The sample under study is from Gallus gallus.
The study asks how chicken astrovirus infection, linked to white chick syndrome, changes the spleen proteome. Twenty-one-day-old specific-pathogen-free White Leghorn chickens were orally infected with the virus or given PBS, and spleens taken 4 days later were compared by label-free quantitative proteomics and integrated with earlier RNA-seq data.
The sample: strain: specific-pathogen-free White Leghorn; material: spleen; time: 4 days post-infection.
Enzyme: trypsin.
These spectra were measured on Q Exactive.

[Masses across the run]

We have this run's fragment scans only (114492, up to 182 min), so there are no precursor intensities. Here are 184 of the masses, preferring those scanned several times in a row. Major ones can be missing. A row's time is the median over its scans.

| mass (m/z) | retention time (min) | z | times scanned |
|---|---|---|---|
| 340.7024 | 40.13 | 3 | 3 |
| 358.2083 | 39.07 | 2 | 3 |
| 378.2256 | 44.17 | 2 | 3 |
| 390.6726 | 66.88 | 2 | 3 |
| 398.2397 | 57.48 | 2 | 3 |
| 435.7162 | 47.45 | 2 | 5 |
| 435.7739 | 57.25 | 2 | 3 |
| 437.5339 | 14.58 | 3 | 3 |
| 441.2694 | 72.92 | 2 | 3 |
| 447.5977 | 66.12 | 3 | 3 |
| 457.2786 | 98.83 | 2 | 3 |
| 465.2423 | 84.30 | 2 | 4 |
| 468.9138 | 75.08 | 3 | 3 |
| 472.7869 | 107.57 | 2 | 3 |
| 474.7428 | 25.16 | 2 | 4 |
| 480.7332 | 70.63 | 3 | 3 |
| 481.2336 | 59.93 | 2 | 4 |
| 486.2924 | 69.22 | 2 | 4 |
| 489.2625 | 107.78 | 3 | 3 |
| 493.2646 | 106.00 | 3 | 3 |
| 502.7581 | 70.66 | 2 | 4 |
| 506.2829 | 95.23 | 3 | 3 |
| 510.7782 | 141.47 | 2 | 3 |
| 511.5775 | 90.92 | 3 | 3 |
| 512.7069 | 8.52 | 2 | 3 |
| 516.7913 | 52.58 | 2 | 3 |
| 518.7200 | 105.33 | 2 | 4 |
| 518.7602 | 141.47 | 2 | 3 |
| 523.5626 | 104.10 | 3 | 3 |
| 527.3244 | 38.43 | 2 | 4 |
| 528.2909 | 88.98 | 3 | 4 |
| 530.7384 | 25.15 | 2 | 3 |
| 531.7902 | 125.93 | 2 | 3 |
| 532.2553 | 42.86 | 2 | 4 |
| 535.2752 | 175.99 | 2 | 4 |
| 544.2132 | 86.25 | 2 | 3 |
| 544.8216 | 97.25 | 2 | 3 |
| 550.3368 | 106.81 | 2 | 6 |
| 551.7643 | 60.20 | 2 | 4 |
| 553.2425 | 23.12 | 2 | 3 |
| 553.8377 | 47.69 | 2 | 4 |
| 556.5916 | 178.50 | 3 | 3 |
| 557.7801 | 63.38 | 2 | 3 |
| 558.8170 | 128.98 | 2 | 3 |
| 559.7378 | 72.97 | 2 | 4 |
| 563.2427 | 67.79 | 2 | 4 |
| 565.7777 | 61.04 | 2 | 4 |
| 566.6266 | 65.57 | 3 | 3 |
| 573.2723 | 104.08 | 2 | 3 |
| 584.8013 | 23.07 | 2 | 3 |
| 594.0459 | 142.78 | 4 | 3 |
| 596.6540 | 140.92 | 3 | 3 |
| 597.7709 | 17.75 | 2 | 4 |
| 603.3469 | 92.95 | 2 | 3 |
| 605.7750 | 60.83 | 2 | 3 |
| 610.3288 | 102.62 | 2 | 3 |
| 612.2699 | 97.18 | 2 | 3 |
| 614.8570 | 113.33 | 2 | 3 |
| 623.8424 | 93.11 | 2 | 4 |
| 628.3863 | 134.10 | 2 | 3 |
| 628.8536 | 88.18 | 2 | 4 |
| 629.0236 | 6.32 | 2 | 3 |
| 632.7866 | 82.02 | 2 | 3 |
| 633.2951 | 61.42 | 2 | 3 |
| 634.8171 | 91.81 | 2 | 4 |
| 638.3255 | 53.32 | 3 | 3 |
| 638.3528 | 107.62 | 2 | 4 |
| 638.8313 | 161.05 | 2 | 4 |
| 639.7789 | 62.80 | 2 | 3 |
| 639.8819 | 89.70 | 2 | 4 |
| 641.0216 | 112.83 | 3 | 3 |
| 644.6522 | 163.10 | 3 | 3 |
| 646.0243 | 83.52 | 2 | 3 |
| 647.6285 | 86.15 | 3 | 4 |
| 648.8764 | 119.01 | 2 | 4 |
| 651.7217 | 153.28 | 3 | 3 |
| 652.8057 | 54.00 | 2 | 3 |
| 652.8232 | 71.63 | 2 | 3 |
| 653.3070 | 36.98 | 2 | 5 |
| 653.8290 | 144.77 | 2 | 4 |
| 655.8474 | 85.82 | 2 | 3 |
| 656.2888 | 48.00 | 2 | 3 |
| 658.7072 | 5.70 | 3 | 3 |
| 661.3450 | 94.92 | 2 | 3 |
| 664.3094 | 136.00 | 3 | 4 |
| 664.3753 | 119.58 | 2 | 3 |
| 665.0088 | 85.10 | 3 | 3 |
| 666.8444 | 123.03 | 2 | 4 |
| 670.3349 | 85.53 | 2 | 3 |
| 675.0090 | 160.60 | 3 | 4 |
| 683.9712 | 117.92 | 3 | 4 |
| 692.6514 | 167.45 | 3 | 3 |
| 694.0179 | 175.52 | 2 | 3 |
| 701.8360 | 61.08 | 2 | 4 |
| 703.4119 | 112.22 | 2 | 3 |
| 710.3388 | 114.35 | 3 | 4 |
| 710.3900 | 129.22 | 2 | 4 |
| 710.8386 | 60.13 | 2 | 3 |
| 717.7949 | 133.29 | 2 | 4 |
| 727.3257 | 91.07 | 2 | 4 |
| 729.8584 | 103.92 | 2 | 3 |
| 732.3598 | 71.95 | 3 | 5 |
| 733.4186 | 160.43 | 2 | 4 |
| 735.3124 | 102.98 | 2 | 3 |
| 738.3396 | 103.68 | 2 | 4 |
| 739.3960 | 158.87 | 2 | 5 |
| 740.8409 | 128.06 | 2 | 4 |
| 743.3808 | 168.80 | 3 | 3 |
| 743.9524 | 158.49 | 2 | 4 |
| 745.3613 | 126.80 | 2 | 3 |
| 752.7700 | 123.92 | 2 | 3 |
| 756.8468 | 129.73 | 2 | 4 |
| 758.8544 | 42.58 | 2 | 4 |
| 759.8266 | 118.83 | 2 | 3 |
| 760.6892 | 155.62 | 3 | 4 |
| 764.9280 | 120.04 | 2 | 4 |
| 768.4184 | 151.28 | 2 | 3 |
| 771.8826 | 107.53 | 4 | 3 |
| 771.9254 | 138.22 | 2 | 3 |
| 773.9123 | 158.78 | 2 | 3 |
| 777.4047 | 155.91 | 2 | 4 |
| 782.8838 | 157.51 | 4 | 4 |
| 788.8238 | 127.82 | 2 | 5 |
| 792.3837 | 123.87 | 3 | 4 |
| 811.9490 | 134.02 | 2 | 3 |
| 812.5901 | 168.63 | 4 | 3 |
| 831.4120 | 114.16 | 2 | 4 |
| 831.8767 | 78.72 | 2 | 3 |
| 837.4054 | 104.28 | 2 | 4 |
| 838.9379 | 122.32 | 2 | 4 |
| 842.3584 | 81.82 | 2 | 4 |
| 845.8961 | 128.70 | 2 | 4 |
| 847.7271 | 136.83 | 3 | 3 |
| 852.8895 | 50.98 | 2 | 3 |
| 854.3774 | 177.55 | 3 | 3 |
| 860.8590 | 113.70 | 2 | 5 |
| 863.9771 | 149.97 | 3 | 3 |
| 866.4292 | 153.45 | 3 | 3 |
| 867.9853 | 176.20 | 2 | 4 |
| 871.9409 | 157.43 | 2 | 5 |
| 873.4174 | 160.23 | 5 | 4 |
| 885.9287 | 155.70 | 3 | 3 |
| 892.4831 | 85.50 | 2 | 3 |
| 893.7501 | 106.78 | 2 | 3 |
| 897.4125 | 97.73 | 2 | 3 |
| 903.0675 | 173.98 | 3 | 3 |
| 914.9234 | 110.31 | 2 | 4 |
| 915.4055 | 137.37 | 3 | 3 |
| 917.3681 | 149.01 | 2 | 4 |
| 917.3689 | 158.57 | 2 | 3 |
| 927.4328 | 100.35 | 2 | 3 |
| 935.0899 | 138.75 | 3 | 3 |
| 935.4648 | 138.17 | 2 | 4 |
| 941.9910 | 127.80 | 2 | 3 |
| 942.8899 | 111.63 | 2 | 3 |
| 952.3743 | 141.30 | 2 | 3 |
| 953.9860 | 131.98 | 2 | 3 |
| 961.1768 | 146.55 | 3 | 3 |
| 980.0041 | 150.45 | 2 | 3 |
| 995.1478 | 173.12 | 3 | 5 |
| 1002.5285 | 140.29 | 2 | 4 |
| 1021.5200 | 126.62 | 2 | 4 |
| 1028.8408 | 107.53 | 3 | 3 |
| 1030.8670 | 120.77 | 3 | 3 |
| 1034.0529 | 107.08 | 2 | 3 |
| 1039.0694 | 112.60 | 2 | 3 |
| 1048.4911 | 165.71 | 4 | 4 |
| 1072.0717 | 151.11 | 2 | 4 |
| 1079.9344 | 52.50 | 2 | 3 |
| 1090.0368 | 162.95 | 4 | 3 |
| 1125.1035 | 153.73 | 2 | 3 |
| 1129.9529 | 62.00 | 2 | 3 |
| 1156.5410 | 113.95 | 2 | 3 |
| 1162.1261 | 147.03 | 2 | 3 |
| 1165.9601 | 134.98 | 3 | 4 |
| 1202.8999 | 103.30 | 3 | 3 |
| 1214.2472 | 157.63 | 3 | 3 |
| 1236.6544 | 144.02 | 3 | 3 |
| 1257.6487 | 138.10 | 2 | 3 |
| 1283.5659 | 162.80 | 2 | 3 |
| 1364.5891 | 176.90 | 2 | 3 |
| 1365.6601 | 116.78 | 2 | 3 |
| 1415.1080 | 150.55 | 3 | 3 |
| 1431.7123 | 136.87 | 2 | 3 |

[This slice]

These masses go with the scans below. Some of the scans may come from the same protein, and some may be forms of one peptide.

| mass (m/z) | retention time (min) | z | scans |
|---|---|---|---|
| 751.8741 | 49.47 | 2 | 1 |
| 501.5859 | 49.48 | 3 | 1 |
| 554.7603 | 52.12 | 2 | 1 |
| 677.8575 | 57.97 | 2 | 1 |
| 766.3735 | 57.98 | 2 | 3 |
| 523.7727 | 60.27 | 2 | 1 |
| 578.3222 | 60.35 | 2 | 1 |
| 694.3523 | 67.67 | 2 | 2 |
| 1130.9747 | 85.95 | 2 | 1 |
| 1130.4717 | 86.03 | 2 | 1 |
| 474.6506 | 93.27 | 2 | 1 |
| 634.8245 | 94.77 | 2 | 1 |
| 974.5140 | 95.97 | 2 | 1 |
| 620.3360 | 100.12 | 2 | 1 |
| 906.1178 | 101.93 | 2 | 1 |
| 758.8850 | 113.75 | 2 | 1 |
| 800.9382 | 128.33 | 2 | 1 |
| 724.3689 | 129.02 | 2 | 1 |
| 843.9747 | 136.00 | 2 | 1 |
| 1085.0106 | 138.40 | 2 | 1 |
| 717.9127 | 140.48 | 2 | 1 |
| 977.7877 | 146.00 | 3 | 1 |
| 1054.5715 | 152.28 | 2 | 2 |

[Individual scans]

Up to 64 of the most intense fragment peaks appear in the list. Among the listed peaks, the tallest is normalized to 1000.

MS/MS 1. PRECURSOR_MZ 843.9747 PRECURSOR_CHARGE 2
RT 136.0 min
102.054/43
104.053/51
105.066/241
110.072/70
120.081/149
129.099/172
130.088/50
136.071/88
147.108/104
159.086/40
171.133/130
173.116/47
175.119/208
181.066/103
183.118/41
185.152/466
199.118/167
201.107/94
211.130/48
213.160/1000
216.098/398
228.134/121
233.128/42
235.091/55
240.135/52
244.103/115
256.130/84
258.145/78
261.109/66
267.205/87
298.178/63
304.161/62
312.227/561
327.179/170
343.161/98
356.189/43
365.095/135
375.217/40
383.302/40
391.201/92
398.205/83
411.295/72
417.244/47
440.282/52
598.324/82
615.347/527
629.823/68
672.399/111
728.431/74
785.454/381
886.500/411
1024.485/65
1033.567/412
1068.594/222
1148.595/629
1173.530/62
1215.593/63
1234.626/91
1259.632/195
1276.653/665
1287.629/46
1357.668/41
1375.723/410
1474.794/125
Candidate: VLVVQDFTGLPTLER (0.99)
Source protein: Collagen alpha-3(VI) chain (COL6A3, P15989)
Peaks accounted for: 213.16 b2, 1276.65 y11, 1148.60 y10, 312.23 b3, 615.35 y5, 1033.57 y9, 886.50 y8, 1375.72 y12, 785.45 y7, 175.12 y1, 1259.63 y11-NH3, 120.08 imm. F, 1474.79 y13, 228.13 internal-VQ, 343.16 internal-VQD, 598.32 y5-NH3, 728.43 y6, 411.30 b4, 629.82 y11-H2O²⁺, 304.16 y2, 417.24 y3, 102.05 imm. E, 383.30 a4

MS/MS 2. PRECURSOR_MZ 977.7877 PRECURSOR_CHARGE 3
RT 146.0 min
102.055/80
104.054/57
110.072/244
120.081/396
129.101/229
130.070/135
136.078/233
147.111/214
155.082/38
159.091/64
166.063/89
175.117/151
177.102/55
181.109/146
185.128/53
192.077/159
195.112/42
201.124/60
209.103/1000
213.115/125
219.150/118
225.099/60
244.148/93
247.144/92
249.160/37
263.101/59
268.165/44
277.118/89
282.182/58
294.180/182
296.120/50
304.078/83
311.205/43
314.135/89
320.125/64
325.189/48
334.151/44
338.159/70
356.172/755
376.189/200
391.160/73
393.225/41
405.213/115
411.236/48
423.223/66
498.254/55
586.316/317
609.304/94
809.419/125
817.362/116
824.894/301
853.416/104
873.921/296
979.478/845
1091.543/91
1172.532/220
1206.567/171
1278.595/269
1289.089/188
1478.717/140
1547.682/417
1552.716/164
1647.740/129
Candidate: AHFPDTLAGFDLVGNEDEGHSLWEFK (0.90)
Source protein: adenosine deaminase (CECR1, F1NML7)
Peaks accounted for: 209.10 b2, 356.17 b3, 1547.68 y13, 120.08 imm. F, 110.07 imm. H, 129.10 y1-H2O, 1172.53 b11, 147.11 y1, 294.18 y2, 181.11 a2, 809.42 y6, 405.21 y6²⁺, 853.42 b8, 609.30 y4, 314.14 internal-PDT, 277.12 internal-EF, 102.06 imm. E, 391.16 internal-AGFD, 338.16 b3-H2O, 423.22 y3, 159.09 imm. W, 320.13 internal-GFD, 225.10 internal-HS, 201.12 internal-SL, 263.10 internal-FD, 498.25 internal-PDTLA, 185.13 internal-LA

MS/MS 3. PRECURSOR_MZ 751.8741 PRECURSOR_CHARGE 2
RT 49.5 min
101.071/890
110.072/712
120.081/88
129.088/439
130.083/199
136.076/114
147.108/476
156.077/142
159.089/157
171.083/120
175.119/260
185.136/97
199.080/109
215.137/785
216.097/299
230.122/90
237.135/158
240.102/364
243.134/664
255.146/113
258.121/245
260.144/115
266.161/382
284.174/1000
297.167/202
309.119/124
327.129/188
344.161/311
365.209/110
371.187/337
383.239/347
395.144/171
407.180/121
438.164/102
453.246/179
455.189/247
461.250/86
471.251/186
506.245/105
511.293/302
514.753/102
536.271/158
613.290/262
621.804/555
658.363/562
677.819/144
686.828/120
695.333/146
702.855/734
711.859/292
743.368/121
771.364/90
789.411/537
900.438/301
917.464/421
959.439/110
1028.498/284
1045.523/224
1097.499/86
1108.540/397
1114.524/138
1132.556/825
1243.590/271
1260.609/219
Candidate: IEQSQQMFQVHK (0.99)
Source protein: ADP ribosylation factor interacting protein 1 (ARFIP1, A0A1D5P997)
Peaks accounted for: 284.17 y2, 101.07 imm. Q, 1132.56 y9, 215.14 a2, 110.07 imm. H, 243.13 b2, 658.36 y5, 621.80 y10-H2O²⁺, 789.41 y6, 917.46 y7, 266.16 y2-H2O, 383.24 y3, 371.19 b3, 511.29 y4, 900.44 y7-NH3, 216.10 internal-QS, 1028.50 y8-NH3, 1243.59 y10-NH3, 1045.52 y8, 1260.61 y10, 237.14 internal-VH, 695.33 y11²⁺, 1114.52 y9-H2O, 743.37 p-NH3²⁺, 686.83 y11-NH3²⁺, 506.25 internal-MFQV, 514.75 y8-NH3²⁺, 120.08 imm. F

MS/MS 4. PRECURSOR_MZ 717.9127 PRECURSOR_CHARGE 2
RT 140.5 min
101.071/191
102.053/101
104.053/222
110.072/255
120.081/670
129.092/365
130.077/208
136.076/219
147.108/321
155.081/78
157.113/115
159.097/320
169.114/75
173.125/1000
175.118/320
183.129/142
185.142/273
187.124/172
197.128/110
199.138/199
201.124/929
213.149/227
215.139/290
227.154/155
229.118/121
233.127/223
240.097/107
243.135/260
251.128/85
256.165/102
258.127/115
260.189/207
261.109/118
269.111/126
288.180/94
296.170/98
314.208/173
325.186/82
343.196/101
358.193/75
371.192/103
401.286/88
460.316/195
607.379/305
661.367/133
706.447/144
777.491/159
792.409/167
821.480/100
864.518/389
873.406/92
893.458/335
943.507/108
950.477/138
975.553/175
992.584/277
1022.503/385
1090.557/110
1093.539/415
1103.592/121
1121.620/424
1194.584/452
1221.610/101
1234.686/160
Candidate: SLIEQSAVFSILK (0.99)
Source protein: adenosine deaminase (CECR1, F1NML7)
Peaks accounted for: 201.12 b2, 120.08 imm. F, 1121.62 y10, 864.52 y8, 607.38 y5, 992.58 y9, 460.32 y4, 101.07 imm. Q, 975.55 y9-NH3, 314.21 b3, 1234.69 y11, 777.49 y7, 706.45 y6, 1103.59 y10-H2O, 371.19 internal-IEQ
Apparently also in the isolation window: GAITAETMMEILR, 2+, precursor 718.37. Ions: 175.12 y1, 343.20 b4, 401.29 y3, 661.37 y5, 792.41 y6, 893.46 y7, 1022.50 y8, 1093.54 y9, 1194.58 y10

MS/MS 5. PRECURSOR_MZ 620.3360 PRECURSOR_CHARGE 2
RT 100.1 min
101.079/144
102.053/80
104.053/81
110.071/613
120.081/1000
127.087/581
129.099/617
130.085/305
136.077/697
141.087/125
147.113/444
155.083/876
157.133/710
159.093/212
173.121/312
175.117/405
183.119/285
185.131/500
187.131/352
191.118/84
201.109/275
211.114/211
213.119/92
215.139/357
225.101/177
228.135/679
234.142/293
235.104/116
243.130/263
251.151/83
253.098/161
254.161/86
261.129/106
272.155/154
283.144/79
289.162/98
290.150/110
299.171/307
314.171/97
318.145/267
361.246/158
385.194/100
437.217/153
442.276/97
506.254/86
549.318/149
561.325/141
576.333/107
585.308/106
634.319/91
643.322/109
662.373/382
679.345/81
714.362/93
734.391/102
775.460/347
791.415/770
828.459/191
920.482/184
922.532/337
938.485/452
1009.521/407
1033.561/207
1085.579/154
Candidate: GPYFLTAETLK (0.99)
Source protein: Collagen alpha-3(VI) chain (COL6A3, P15989)
Peaks accounted for: 120.08 imm. F, 155.08 b2, 136.08 imm. Y, 127.09 a2, 147.11 y1, 662.37 y6, 775.46 y7, 922.53 y8, 130.09 y1-NH3, 318.15 b3, 361.25 y3, 1085.58 y9, 561.33 y5, 290.15 a3, 679.35 b6
Apparently also in the isolation window: LNAFGNAFLNR, 2+, precursor 618.83. Ions: 228.14 b2, 289.16 y2, 299.17 b3, 549.32 y4, 734.39 y6, 791.42 y7, 938.49 y8, 1009.52 y9

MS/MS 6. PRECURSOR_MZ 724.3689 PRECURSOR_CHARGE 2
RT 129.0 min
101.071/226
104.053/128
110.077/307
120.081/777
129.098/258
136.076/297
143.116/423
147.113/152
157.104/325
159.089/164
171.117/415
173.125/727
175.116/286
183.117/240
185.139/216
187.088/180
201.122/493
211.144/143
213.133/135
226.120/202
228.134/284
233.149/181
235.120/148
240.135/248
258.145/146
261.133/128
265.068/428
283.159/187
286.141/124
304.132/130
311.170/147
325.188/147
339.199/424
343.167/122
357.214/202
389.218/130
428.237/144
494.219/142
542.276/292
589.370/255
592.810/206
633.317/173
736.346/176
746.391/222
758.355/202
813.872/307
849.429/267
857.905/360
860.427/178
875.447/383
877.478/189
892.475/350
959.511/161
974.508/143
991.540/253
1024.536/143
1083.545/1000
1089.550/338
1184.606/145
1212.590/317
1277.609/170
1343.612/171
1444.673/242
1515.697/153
Candidate: SDFAFYLSPEIR at M+3 (0.25)
Source protein: Collagen alpha-3(VI) chain (COL6A3, P15989), if the peptide is right
Peaks accounted for: 120.08 imm. F, 136.08 imm. Y, 175.12 y1, 877.48 y7, 1024.54 y8

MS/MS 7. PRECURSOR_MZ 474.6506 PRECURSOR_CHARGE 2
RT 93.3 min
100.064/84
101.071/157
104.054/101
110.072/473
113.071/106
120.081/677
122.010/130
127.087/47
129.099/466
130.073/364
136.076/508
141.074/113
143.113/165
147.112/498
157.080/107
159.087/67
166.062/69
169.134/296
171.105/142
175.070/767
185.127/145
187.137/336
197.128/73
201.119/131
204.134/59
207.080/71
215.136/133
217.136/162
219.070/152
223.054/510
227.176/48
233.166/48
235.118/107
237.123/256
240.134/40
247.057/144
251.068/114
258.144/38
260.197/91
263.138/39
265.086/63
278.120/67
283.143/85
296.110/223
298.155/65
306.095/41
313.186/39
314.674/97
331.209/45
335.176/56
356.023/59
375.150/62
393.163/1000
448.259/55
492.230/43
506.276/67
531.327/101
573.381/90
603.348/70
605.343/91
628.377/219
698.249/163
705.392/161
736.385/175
Candidate: TC[Methylthio]C[Methylthio]GVPC[Methylthio]K (0.95)
Source protein: Collagen alpha-3(VI) chain (COL6A3, P15989)
Peaks accounted for: 393.16 y3, 223.05 a2, 147.11 y1, 296.11 y2, 698.25 y6, 375.15 y3-H2O, 356.02 internal-C[Methylthio]C[Methylthio]G, 492.23 y4, 306.10 internal-C[Methylthio]GV

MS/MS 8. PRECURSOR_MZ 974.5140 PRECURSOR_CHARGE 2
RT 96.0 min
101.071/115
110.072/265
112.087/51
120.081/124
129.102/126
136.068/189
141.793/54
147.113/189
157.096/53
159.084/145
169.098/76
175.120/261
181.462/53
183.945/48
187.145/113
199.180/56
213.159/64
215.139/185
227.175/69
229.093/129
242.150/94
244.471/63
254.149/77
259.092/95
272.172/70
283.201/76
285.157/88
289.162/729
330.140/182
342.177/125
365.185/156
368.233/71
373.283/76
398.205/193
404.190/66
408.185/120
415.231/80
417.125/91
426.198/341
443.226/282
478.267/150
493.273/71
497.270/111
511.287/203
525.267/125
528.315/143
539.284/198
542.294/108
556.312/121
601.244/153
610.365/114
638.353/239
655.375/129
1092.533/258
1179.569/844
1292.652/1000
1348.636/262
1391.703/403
Candidate: LTGGNLVLSTQEQQLSMK at M+1 (0.99)
Source protein: adenosine deaminase (CECR1, F1NML7)
Peaks accounted for: 1292.65 y11, 1179.57 y10, 426.20 b5-NH3, 443.23 b5, 1092.53 y9, 638.35 b7-NH3, 539.28 b6-NH3, 147.11 y1, 215.14 b2, 330.14 internal-TGGN, 365.19 y3, 478.27 y4, 528.32 a6, 229.09 internal-GGN, 655.38 b7, 129.10 y1-H2O, 342.18 internal-GGNL, 556.31 b6, 101.07 imm. Q, 187.15 a2, 242.15 internal-QL, 285.16 internal-GNL, 415.23 a5, 254.15 b3-H2O, 213.16 internal-LV

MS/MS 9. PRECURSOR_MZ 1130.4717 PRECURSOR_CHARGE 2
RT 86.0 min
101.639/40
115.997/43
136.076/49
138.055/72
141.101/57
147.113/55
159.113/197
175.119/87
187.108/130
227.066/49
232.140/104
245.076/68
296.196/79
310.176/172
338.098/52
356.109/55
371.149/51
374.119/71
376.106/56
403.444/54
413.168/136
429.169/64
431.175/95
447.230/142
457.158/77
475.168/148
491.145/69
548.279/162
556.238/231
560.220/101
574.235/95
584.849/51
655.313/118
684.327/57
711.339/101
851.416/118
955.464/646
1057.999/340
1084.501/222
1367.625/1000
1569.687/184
Candidate: SVEDEMDSPGEEPFYTSQGR (0.99)
Source protein: Nuclear factor 1 A-type (NFIA, P17923)
Peaks accounted for: 1367.63 y12, 955.46 y8, 1084.50 y9, 159.11 a2, 1569.69 y14, 548.28 y5, 447.23 y4, 413.17 b4-H2O, 187.11 b2, 232.14 y2, 560.22 b5, 711.34 y6, 431.18 b4, 175.12 y1, 374.12 internal-EDE, 491.15 internal-DEMD, 245.08 internal-ED, 356.11 internal-EDE-H2O, 227.07 internal-ED-H2O, 136.08 imm. Y

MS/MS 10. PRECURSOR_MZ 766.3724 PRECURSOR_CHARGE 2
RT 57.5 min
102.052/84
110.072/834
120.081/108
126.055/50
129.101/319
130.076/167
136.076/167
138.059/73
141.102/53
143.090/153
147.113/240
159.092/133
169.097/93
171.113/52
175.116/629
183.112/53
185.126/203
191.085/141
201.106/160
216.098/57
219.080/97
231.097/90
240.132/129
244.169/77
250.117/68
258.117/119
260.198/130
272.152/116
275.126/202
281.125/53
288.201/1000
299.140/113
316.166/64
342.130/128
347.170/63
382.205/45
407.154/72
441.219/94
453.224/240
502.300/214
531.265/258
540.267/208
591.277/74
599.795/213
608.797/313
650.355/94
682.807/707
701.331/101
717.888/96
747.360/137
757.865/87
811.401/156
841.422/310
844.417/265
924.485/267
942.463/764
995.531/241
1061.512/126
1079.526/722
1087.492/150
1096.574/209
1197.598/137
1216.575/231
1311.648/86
Candidate: SMNTTALQLEHER at M+2 (0.98)
Source protein: Thyroid hormone receptor interactor 11 (TRIP11, A0A8V0YKE2)
Peaks accounted for: 110.07 imm. H, 942.46 b9-H2O, 175.12 y1, 924.49 y7, 995.53 y8, 1096.57 y9, 540.27 y9-NH3²⁺, 811.40 y6, 191.09 a2, 701.33 b7-H2O, 219.08 b2, 441.22 y3, 1311.65 y11

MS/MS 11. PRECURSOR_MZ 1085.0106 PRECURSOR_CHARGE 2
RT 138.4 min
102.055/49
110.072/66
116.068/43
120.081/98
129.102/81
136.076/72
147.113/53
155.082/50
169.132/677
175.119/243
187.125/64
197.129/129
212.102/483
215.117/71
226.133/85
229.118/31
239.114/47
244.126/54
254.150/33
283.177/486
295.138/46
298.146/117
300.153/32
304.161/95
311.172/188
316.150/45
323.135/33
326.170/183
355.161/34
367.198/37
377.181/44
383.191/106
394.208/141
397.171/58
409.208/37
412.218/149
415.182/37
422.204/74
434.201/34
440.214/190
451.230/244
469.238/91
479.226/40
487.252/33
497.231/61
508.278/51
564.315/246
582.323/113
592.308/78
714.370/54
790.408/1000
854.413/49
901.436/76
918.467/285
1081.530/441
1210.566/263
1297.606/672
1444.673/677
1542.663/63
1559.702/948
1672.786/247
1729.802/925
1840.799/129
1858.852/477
Candidate: GGPVEGLDFSEYQPELFER (0.99)
Source protein: Collagen alpha-3(VI) chain (COL6A3, P15989)
Peaks accounted for: 790.41 y6, 1559.70 y12, 1729.80 y14, 169.13 internal-PV-CO, 1444.67 y11, 1297.61 y10, 283.18 a4, 212.10 b3, 1858.85 y15, 1081.53 y8, 918.47 y7, 1210.57 y9, 1672.79 y13, 564.32 y4, 451.23 y3, 175.12 y1, 440.21 b5, 311.17 b4, 326.17 internal-PVE, 412.22 a5, 197.13 internal-PV, 383.19 internal-GPVE, 120.08 imm. F, 304.16 y2, 469.24 a6, 592.31 b7-H2O, 901.44 y7-NH3, 422.20 b5-H2O, 136.08 imm. Y, 1542.66 y12-NH3, 497.23 b6, 155.08 internal-GP, 102.06 imm. E, 479.23 b6-H2O, 415.18 internal-EGLD, 434.20 y3-NH3, 355.16 internal-QPE, 487.25 internal-PELF, 254.15 internal-GPV, 300.15 internal-EGL, 229.12 internal-VE

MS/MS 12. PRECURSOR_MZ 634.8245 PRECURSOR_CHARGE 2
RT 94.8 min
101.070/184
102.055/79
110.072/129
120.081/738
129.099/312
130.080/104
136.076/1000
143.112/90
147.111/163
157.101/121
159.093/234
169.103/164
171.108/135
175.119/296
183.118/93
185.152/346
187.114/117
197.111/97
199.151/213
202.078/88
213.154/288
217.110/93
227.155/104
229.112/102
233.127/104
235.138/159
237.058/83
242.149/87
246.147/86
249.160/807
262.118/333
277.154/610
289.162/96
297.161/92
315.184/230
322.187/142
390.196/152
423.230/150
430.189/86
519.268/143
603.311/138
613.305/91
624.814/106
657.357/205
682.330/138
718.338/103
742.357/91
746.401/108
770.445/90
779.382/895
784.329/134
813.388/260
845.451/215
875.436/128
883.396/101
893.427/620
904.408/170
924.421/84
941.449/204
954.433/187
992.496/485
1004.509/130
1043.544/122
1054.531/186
Candidate: YLVNPYGTWR (0.99)
Source protein: Large ribosomal subunit protein mL45 (MRPL45, A0A8V0ZQ96)
Peaks accounted for: 136.08 imm. Y, 779.38 y6, 249.16 a2, 893.43 y7, 277.15 b2, 992.50 y8, 175.12 y1, 159.09 imm. W, 390.20 y6²⁺, 519.27 y4, 682.33 y5

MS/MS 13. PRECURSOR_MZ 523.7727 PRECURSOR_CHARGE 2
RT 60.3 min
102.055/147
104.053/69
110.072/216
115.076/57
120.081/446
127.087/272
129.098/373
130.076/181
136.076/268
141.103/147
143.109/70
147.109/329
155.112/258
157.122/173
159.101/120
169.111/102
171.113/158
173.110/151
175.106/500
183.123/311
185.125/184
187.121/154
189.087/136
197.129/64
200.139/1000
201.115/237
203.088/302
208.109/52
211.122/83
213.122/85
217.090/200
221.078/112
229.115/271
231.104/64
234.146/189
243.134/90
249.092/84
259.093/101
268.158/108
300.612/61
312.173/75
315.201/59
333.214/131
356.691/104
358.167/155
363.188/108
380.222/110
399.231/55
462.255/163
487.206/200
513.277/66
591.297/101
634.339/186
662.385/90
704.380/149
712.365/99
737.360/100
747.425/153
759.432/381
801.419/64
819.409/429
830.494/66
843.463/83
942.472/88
Candidate: NIDLEEVSK (0.99)
Source protein: Collagen alpha-3(VI) chain (COL6A3, P15989)
Peaks accounted for: 200.14 a2, 819.41 y7, 234.15 y2, 462.26 y4, 704.38 y6, 102.06 imm. E, 333.21 y3, 591.30 y5, 315.20 y3-H2O

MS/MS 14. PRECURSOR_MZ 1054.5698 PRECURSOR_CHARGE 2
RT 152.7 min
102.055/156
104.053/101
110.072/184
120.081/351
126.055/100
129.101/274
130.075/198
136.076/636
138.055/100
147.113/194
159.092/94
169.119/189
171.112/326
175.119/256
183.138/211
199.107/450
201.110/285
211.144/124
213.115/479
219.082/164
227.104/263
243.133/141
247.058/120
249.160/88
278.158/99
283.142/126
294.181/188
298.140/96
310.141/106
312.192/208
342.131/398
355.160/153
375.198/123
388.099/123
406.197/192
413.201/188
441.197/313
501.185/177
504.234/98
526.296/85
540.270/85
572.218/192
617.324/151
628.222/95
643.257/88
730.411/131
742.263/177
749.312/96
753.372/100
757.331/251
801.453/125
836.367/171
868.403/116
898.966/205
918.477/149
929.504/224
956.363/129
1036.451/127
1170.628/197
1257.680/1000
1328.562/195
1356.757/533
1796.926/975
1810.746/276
Candidate: TPLPEDVVSLQQALLEAER (0.99)
Source protein: Thyroid hormone receptor interactor 11 (TRIP11, A0A8V0YKE2)
Peaks accounted for: 1257.68 y11, 1796.93 y16, 1356.76 y12, 199.11 b2, 342.13 internal-PED, 171.11 a2, 441.20 internal-PEDV, 175.12 y1, 929.50 y8, 312.19 b3, 898.97 y16²⁺, 1170.63 y10, 294.18 b3-H2O, 102.06 imm. E, 617.32 y5, 730.41 y6, 801.45 y7, 375.20 y3, 504.23 y4

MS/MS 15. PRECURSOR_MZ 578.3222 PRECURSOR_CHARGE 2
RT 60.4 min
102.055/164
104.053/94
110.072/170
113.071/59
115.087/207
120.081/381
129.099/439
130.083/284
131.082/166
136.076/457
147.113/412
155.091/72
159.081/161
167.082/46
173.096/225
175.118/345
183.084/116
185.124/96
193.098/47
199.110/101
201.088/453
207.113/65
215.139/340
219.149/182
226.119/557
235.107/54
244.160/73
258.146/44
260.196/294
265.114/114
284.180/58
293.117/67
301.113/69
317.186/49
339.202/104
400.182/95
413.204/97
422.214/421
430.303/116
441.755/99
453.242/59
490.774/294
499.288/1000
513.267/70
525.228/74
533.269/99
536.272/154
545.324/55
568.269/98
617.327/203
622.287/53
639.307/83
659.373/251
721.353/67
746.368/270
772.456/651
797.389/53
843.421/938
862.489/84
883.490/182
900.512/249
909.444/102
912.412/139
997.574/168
Candidate: ASPQLNDAVLK (0.99)
Source protein: Collagen alpha-3(VI) chain (COL6A3, P15989)
Peaks accounted for: 499.29 y9²⁺, 772.46 y7, 147.11 y1, 490.77 y9-NH3²⁺, 260.20 y2, 659.37 y6, 900.51 y8, 883.49 y8-NH3, 997.57 y9, 131.08 a2, 430.30 y4, 339.20 internal-PQL, 441.76 y8-H2O²⁺, 568.27 internal-PQLND, 400.18 internal-NDAV, 639.31 internal-PQLNDA, 301.11 internal-NDA, 453.24 internal-PQLN, 545.32 y5, 797.39 b8

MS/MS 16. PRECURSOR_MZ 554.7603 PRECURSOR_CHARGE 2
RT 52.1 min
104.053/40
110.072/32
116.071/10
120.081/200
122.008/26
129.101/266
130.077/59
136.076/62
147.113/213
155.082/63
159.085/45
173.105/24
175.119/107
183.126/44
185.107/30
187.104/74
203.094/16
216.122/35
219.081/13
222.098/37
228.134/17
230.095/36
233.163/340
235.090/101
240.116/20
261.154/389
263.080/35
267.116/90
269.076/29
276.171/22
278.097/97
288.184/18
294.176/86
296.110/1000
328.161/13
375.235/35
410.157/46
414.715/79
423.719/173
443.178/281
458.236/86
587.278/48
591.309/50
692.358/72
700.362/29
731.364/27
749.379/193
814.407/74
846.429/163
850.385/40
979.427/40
Candidate: LC[Methylthio]PGTTDVTR (0.99)
Source protein: Collagen alpha-3(VI) chain (COL6A3, P15989)
Peaks accounted for: 749.38 y7, 423.72 y8²⁺, 846.43 y8, 175.12 y1, 235.09 a2, 414.72 y8-H2O²⁺, 692.36 y6, 591.31 y5, 375.24 y3, 731.36 y7-H2O

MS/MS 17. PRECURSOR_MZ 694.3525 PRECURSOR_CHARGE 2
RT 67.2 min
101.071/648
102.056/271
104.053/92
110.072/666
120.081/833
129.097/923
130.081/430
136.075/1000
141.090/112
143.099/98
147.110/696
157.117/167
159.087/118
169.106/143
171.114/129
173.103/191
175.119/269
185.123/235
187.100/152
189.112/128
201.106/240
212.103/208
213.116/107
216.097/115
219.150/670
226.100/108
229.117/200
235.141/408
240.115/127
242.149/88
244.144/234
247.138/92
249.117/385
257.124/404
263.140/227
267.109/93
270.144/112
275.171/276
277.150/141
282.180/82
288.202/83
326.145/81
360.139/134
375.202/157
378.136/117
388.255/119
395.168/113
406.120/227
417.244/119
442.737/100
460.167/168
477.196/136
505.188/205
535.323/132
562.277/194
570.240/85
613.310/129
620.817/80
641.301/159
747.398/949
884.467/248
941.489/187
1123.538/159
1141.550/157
Candidate: FVQEHPDFLGAK (0.99)
Source protein: adenosine deaminase (CECR1, F1NML7)
Peaks accounted for: 747.40 y7, 120.08 imm. F, 219.15 a2, 110.07 imm. H, 101.07 imm. Q, 275.17 y3, 102.06 imm. E, 884.47 y8, 562.28 y10-H2O²⁺, 1123.54 y10-H2O, 641.30 b5, 375.20 b3, 1141.55 y10, 535.32 y5, 613.31 a5, 388.26 y4, 395.17 internal-QEH, 442.74 y8²⁺, 242.15 internal-LGA, 620.82 y11²⁺

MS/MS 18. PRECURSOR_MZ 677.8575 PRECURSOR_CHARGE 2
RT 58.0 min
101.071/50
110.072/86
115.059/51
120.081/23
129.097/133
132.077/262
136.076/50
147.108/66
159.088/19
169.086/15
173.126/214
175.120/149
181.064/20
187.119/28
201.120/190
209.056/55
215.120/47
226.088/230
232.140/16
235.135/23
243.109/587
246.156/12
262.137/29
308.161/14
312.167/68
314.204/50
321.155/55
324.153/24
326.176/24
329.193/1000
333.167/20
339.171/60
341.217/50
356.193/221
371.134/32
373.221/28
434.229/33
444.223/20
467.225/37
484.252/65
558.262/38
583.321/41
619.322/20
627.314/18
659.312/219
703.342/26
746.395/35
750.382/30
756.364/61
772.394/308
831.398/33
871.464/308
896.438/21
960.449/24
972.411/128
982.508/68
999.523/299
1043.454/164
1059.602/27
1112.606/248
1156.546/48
Candidate: NQLQVITNDPGR (0.99)
Source protein: Collagen alpha-3(VI) chain (COL6A3, P15989)
Peaks accounted for: 329.19 y3, 243.11 b2, 871.46 y8, 772.39 y7, 999.52 y9, 1112.61 y10, 356.19 b3, 659.31 y6, 175.12 y1, 312.17 y3-NH3, 484.25 b4, 339.17 b3-NH3, 321.16 y6-H2O²⁺, 341.22 internal-LQV, 101.07 imm. Q, 583.32 b5, 558.26 y5, 467.23 b4-NH3, 444.22 y4, 232.14 y2

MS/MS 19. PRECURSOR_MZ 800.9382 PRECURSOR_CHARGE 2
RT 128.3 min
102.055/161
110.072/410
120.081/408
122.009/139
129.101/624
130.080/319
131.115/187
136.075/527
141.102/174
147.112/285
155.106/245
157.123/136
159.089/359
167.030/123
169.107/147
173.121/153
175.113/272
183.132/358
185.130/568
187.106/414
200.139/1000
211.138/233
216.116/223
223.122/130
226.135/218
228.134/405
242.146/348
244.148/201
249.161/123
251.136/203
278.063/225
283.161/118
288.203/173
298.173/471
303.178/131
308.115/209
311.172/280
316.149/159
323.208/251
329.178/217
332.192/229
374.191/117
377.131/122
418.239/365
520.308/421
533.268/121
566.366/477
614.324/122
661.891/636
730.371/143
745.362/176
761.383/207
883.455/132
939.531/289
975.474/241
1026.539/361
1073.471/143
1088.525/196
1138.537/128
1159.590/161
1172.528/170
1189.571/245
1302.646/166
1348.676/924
Candidate: IQSIYLESFPIYK (0.80)
Source protein: U3 small nucleolar RNA-associated protein 18 homolog (UTP18, A0A8V1AGS5), if the peptide is right
Peaks accounted for: 129.10 y1-H2O, 136.08 imm. Y, 520.31 y4, 120.08 imm. F, 242.15 b2, 147.11 y1, 311.17 b3-H2O, 329.18 b3, 1159.59 y9, 102.06 imm. E, 883.46 y7

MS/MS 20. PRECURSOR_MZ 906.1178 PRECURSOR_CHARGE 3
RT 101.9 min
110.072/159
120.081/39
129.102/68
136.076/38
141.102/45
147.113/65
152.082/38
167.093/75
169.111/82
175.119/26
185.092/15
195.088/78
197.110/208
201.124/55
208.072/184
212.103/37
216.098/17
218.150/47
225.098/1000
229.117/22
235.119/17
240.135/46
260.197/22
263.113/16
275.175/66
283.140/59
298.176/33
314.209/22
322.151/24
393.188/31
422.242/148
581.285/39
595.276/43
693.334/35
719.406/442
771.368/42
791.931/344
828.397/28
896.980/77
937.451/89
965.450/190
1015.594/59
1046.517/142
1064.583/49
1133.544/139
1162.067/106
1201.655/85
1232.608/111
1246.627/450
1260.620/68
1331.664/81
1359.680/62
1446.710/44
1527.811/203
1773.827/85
Candidate: SHPAASLMAEGHPVVVSPDDPSIFGAK (0.99)
Source protein: adenosine deaminase (CECR1, F1NML7)
Peaks accounted for: 225.10 b2, 1246.63 y25²⁺, 719.41 y7, 1527.81 y15, 110.07 imm. H, 422.24 y4, 1046.52 y10, 1133.54 y11, 1232.61 y12, 1331.66 y13, 195.09 internal-GH, 167.09 internal-GH-CO, 129.10 y1-H2O, 275.18 y3, 147.11 y1, 201.12 y2-NH3, 218.15 y2, 240.14 internal-PAA, 595.28 b12²⁺, 120.08 imm. F, 693.33 b14²⁺, 298.18 internal-PSI, 393.19 b4, 322.15 b3, 235.12 internal-HP, 185.09 internal-SP

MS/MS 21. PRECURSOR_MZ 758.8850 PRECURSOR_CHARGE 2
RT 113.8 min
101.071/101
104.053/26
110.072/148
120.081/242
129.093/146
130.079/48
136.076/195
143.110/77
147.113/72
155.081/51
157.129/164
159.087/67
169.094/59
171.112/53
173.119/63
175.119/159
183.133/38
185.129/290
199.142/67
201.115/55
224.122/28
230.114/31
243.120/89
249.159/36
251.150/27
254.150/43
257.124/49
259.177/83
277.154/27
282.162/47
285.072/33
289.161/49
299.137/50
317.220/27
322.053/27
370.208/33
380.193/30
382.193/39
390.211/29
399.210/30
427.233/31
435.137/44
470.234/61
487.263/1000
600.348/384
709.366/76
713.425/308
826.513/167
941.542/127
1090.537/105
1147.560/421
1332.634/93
Candidate: LAGQGC[Methylthio]DLIIPTGGR (0.99)
Source protein: ADP ribosylation factor interacting protein 1 (ARFIP1, A0A1D5P997)
Peaks accounted for: 487.26 y5, 1147.56 y11, 600.35 y6, 713.43 y7, 185.13 b2, 826.51 y8, 175.12 y1, 941.54 y9, 1090.54 y10, 101.07 imm. Q, 1332.63 y13, 470.23 y5-NH3, 289.16 y3, 257.12 internal-AGQ, 435.14 internal-GC[Methylthio]DL, 370.21 b4, 427.23 b5, 390.21 y4, 322.05 internal-GC[Methylthio]D

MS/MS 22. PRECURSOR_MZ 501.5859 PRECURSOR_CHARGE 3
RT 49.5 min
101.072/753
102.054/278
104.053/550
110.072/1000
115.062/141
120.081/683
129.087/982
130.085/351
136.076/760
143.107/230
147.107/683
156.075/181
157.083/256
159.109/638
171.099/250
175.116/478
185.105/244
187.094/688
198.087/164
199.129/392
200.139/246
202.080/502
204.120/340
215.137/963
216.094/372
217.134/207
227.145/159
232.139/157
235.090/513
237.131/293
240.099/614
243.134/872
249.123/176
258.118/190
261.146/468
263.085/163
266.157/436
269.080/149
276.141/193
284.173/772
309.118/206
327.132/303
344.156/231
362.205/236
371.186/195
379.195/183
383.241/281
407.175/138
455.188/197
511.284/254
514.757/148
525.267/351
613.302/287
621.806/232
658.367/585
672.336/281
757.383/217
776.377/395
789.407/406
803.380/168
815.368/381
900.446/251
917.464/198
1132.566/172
Same neutral mass as scan 3, in a different charge state and at about the same time. Shared peaks include that scan's b2, y2, y3, y5, y6, y7 and y9.
Candidate: IEQSQQMFQVHK (0.99)
Source protein: ADP ribosylation factor interacting protein 1 (ARFIP1, A0A1D5P997)
Peaks accounted for: 110.07 imm. H, 215.14 a2, 243.13 b2, 284.17 y2, 101.07 imm. Q, 120.08 imm. F, 658.37 y5, 104.05 imm. M, 789.41 y6, 130.09 y1-NH3, 383.24 y3, 102.05 imm. E, 900.45 y7-NH3, 621.81 y10-H2O²⁺, 344.16 internal-QSQ, 917.46 y7, 1132.57 y9, 514.76 y8-NH3²⁺, 407.18 internal-QMF

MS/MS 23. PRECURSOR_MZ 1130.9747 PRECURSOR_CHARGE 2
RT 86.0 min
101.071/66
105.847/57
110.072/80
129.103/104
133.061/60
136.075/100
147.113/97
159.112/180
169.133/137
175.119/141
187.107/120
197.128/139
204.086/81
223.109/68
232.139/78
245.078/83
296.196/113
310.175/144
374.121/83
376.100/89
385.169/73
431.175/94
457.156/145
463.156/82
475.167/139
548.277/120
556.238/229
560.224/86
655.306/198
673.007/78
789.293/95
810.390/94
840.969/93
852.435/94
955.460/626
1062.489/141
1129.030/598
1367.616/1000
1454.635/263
Candidate: SVEDEMDSPGEEPFYTSQGR at M+1 (0.90)
Source protein: Nuclear factor 1 A-type (NFIA, P17923)
Peaks accounted for: 1367.62 y12, 955.46 y8, 1454.64 y13, 159.11 a2, 175.12 y1, 548.28 y5, 187.11 b2, 136.08 imm. Y, 431.18 b4, 560.22 b5, 245.08 internal-ED, 232.14 y2, 101.07 imm. Q

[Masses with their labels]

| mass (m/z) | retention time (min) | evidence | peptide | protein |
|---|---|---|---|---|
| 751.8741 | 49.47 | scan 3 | IEQSQQMFQVHK | ARFIP1 |
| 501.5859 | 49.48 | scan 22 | IEQSQQMFQVHK | ARFIP1 |
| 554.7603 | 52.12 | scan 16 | LC[Methylthio]PGTTDVTR | COL6A3 |
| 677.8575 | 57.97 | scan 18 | NQLQVITNDPGR | COL6A3 |
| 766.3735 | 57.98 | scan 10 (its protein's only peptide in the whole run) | SMNTTALQLEHER at M+2 | TRIP11 (rests on one peptide) |
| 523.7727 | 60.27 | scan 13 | NIDLEEVSK | COL6A3 |
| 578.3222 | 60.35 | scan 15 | ASPQLNDAVLK | COL6A3 |
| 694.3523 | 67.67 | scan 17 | FVQEHPDFLGAK | CECR1 |
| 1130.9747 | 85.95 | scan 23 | SVEDEMDSPGEEPFYTSQGR at M+1 | NFIA |
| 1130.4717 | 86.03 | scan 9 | SVEDEMDSPGEEPFYTSQGR | NFIA |
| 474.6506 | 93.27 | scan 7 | TC[Methylthio]C[Methylthio]GVPC[Methylthio]K | COL6A3 |
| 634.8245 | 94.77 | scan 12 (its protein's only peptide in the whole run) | YLVNPYGTWR | MRPL45 (rests on one peptide) |
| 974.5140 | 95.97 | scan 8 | LTGGNLVLSTQEQQLSMK at M+1 | CECR1 |
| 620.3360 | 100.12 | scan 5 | GPYFLTAETLK | COL6A3 |
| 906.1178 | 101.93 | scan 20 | SHPAASLMAEGHPVVVSPDDPSIFGAK | CECR1 |
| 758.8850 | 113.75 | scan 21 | LAGQGC[Methylthio]DLIIPTGGR | ARFIP1 |
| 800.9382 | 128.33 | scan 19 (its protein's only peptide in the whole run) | IQSIYLESFPIYK (uncertain) | UTP18, if the peptide is right (rests on one peptide) |
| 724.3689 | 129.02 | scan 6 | SDFAFYLSPEIR at M+3 (only a guess) | COL6A3, if the peptide is right |
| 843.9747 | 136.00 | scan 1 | VLVVQDFTGLPTLER | COL6A3 |
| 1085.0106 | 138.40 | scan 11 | GGPVEGLDFSEYQPELFER | COL6A3 |
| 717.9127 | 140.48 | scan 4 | SLIEQSAVFSILK | CECR1 |
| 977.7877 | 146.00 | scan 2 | AHFPDTLAGFDLVGNEDEGHSLWEFK | CECR1 |
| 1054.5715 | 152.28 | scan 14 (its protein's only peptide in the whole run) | TPLPEDVVSLQQALLEAER | TRIP11 (rests on one peptide) |

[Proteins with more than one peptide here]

- Scans 1, 5, 7, 11, 13, 15, 16 and 18: 8 peptides of Collagen alpha-3(VI) chain (COL6A3, P15989). These scans cover residues 1586-1612, 1782-1790, 1826-1835, 1900-1918, 1926-1936, 2033-2040 and 2527-2537 of its 3137 residues. Scan 6 may belong here too.
- Scans 2, 4, 8, 17 and 20: 5 peptides of adenosine deaminase (CECR1, F1NML7). These scans cover residues 46-63, 92-104, 279-290, 316-341 and 426-452 of its 519 residues.
- Scans 3, 21 and 22: 2 peptides of ADP ribosylation factor interacting protein 1 (ARFIP1, A0A1D5P997). These scans cover residues 119-133 and 319-330 of its 402 residues.
- Scans 10 and 14: 2 peptides of Thyroid hormone receptor interactor 11 (TRIP11, A0A8V0YKE2). These scans cover residues 382-400 and 753-765 of its 1980 residues.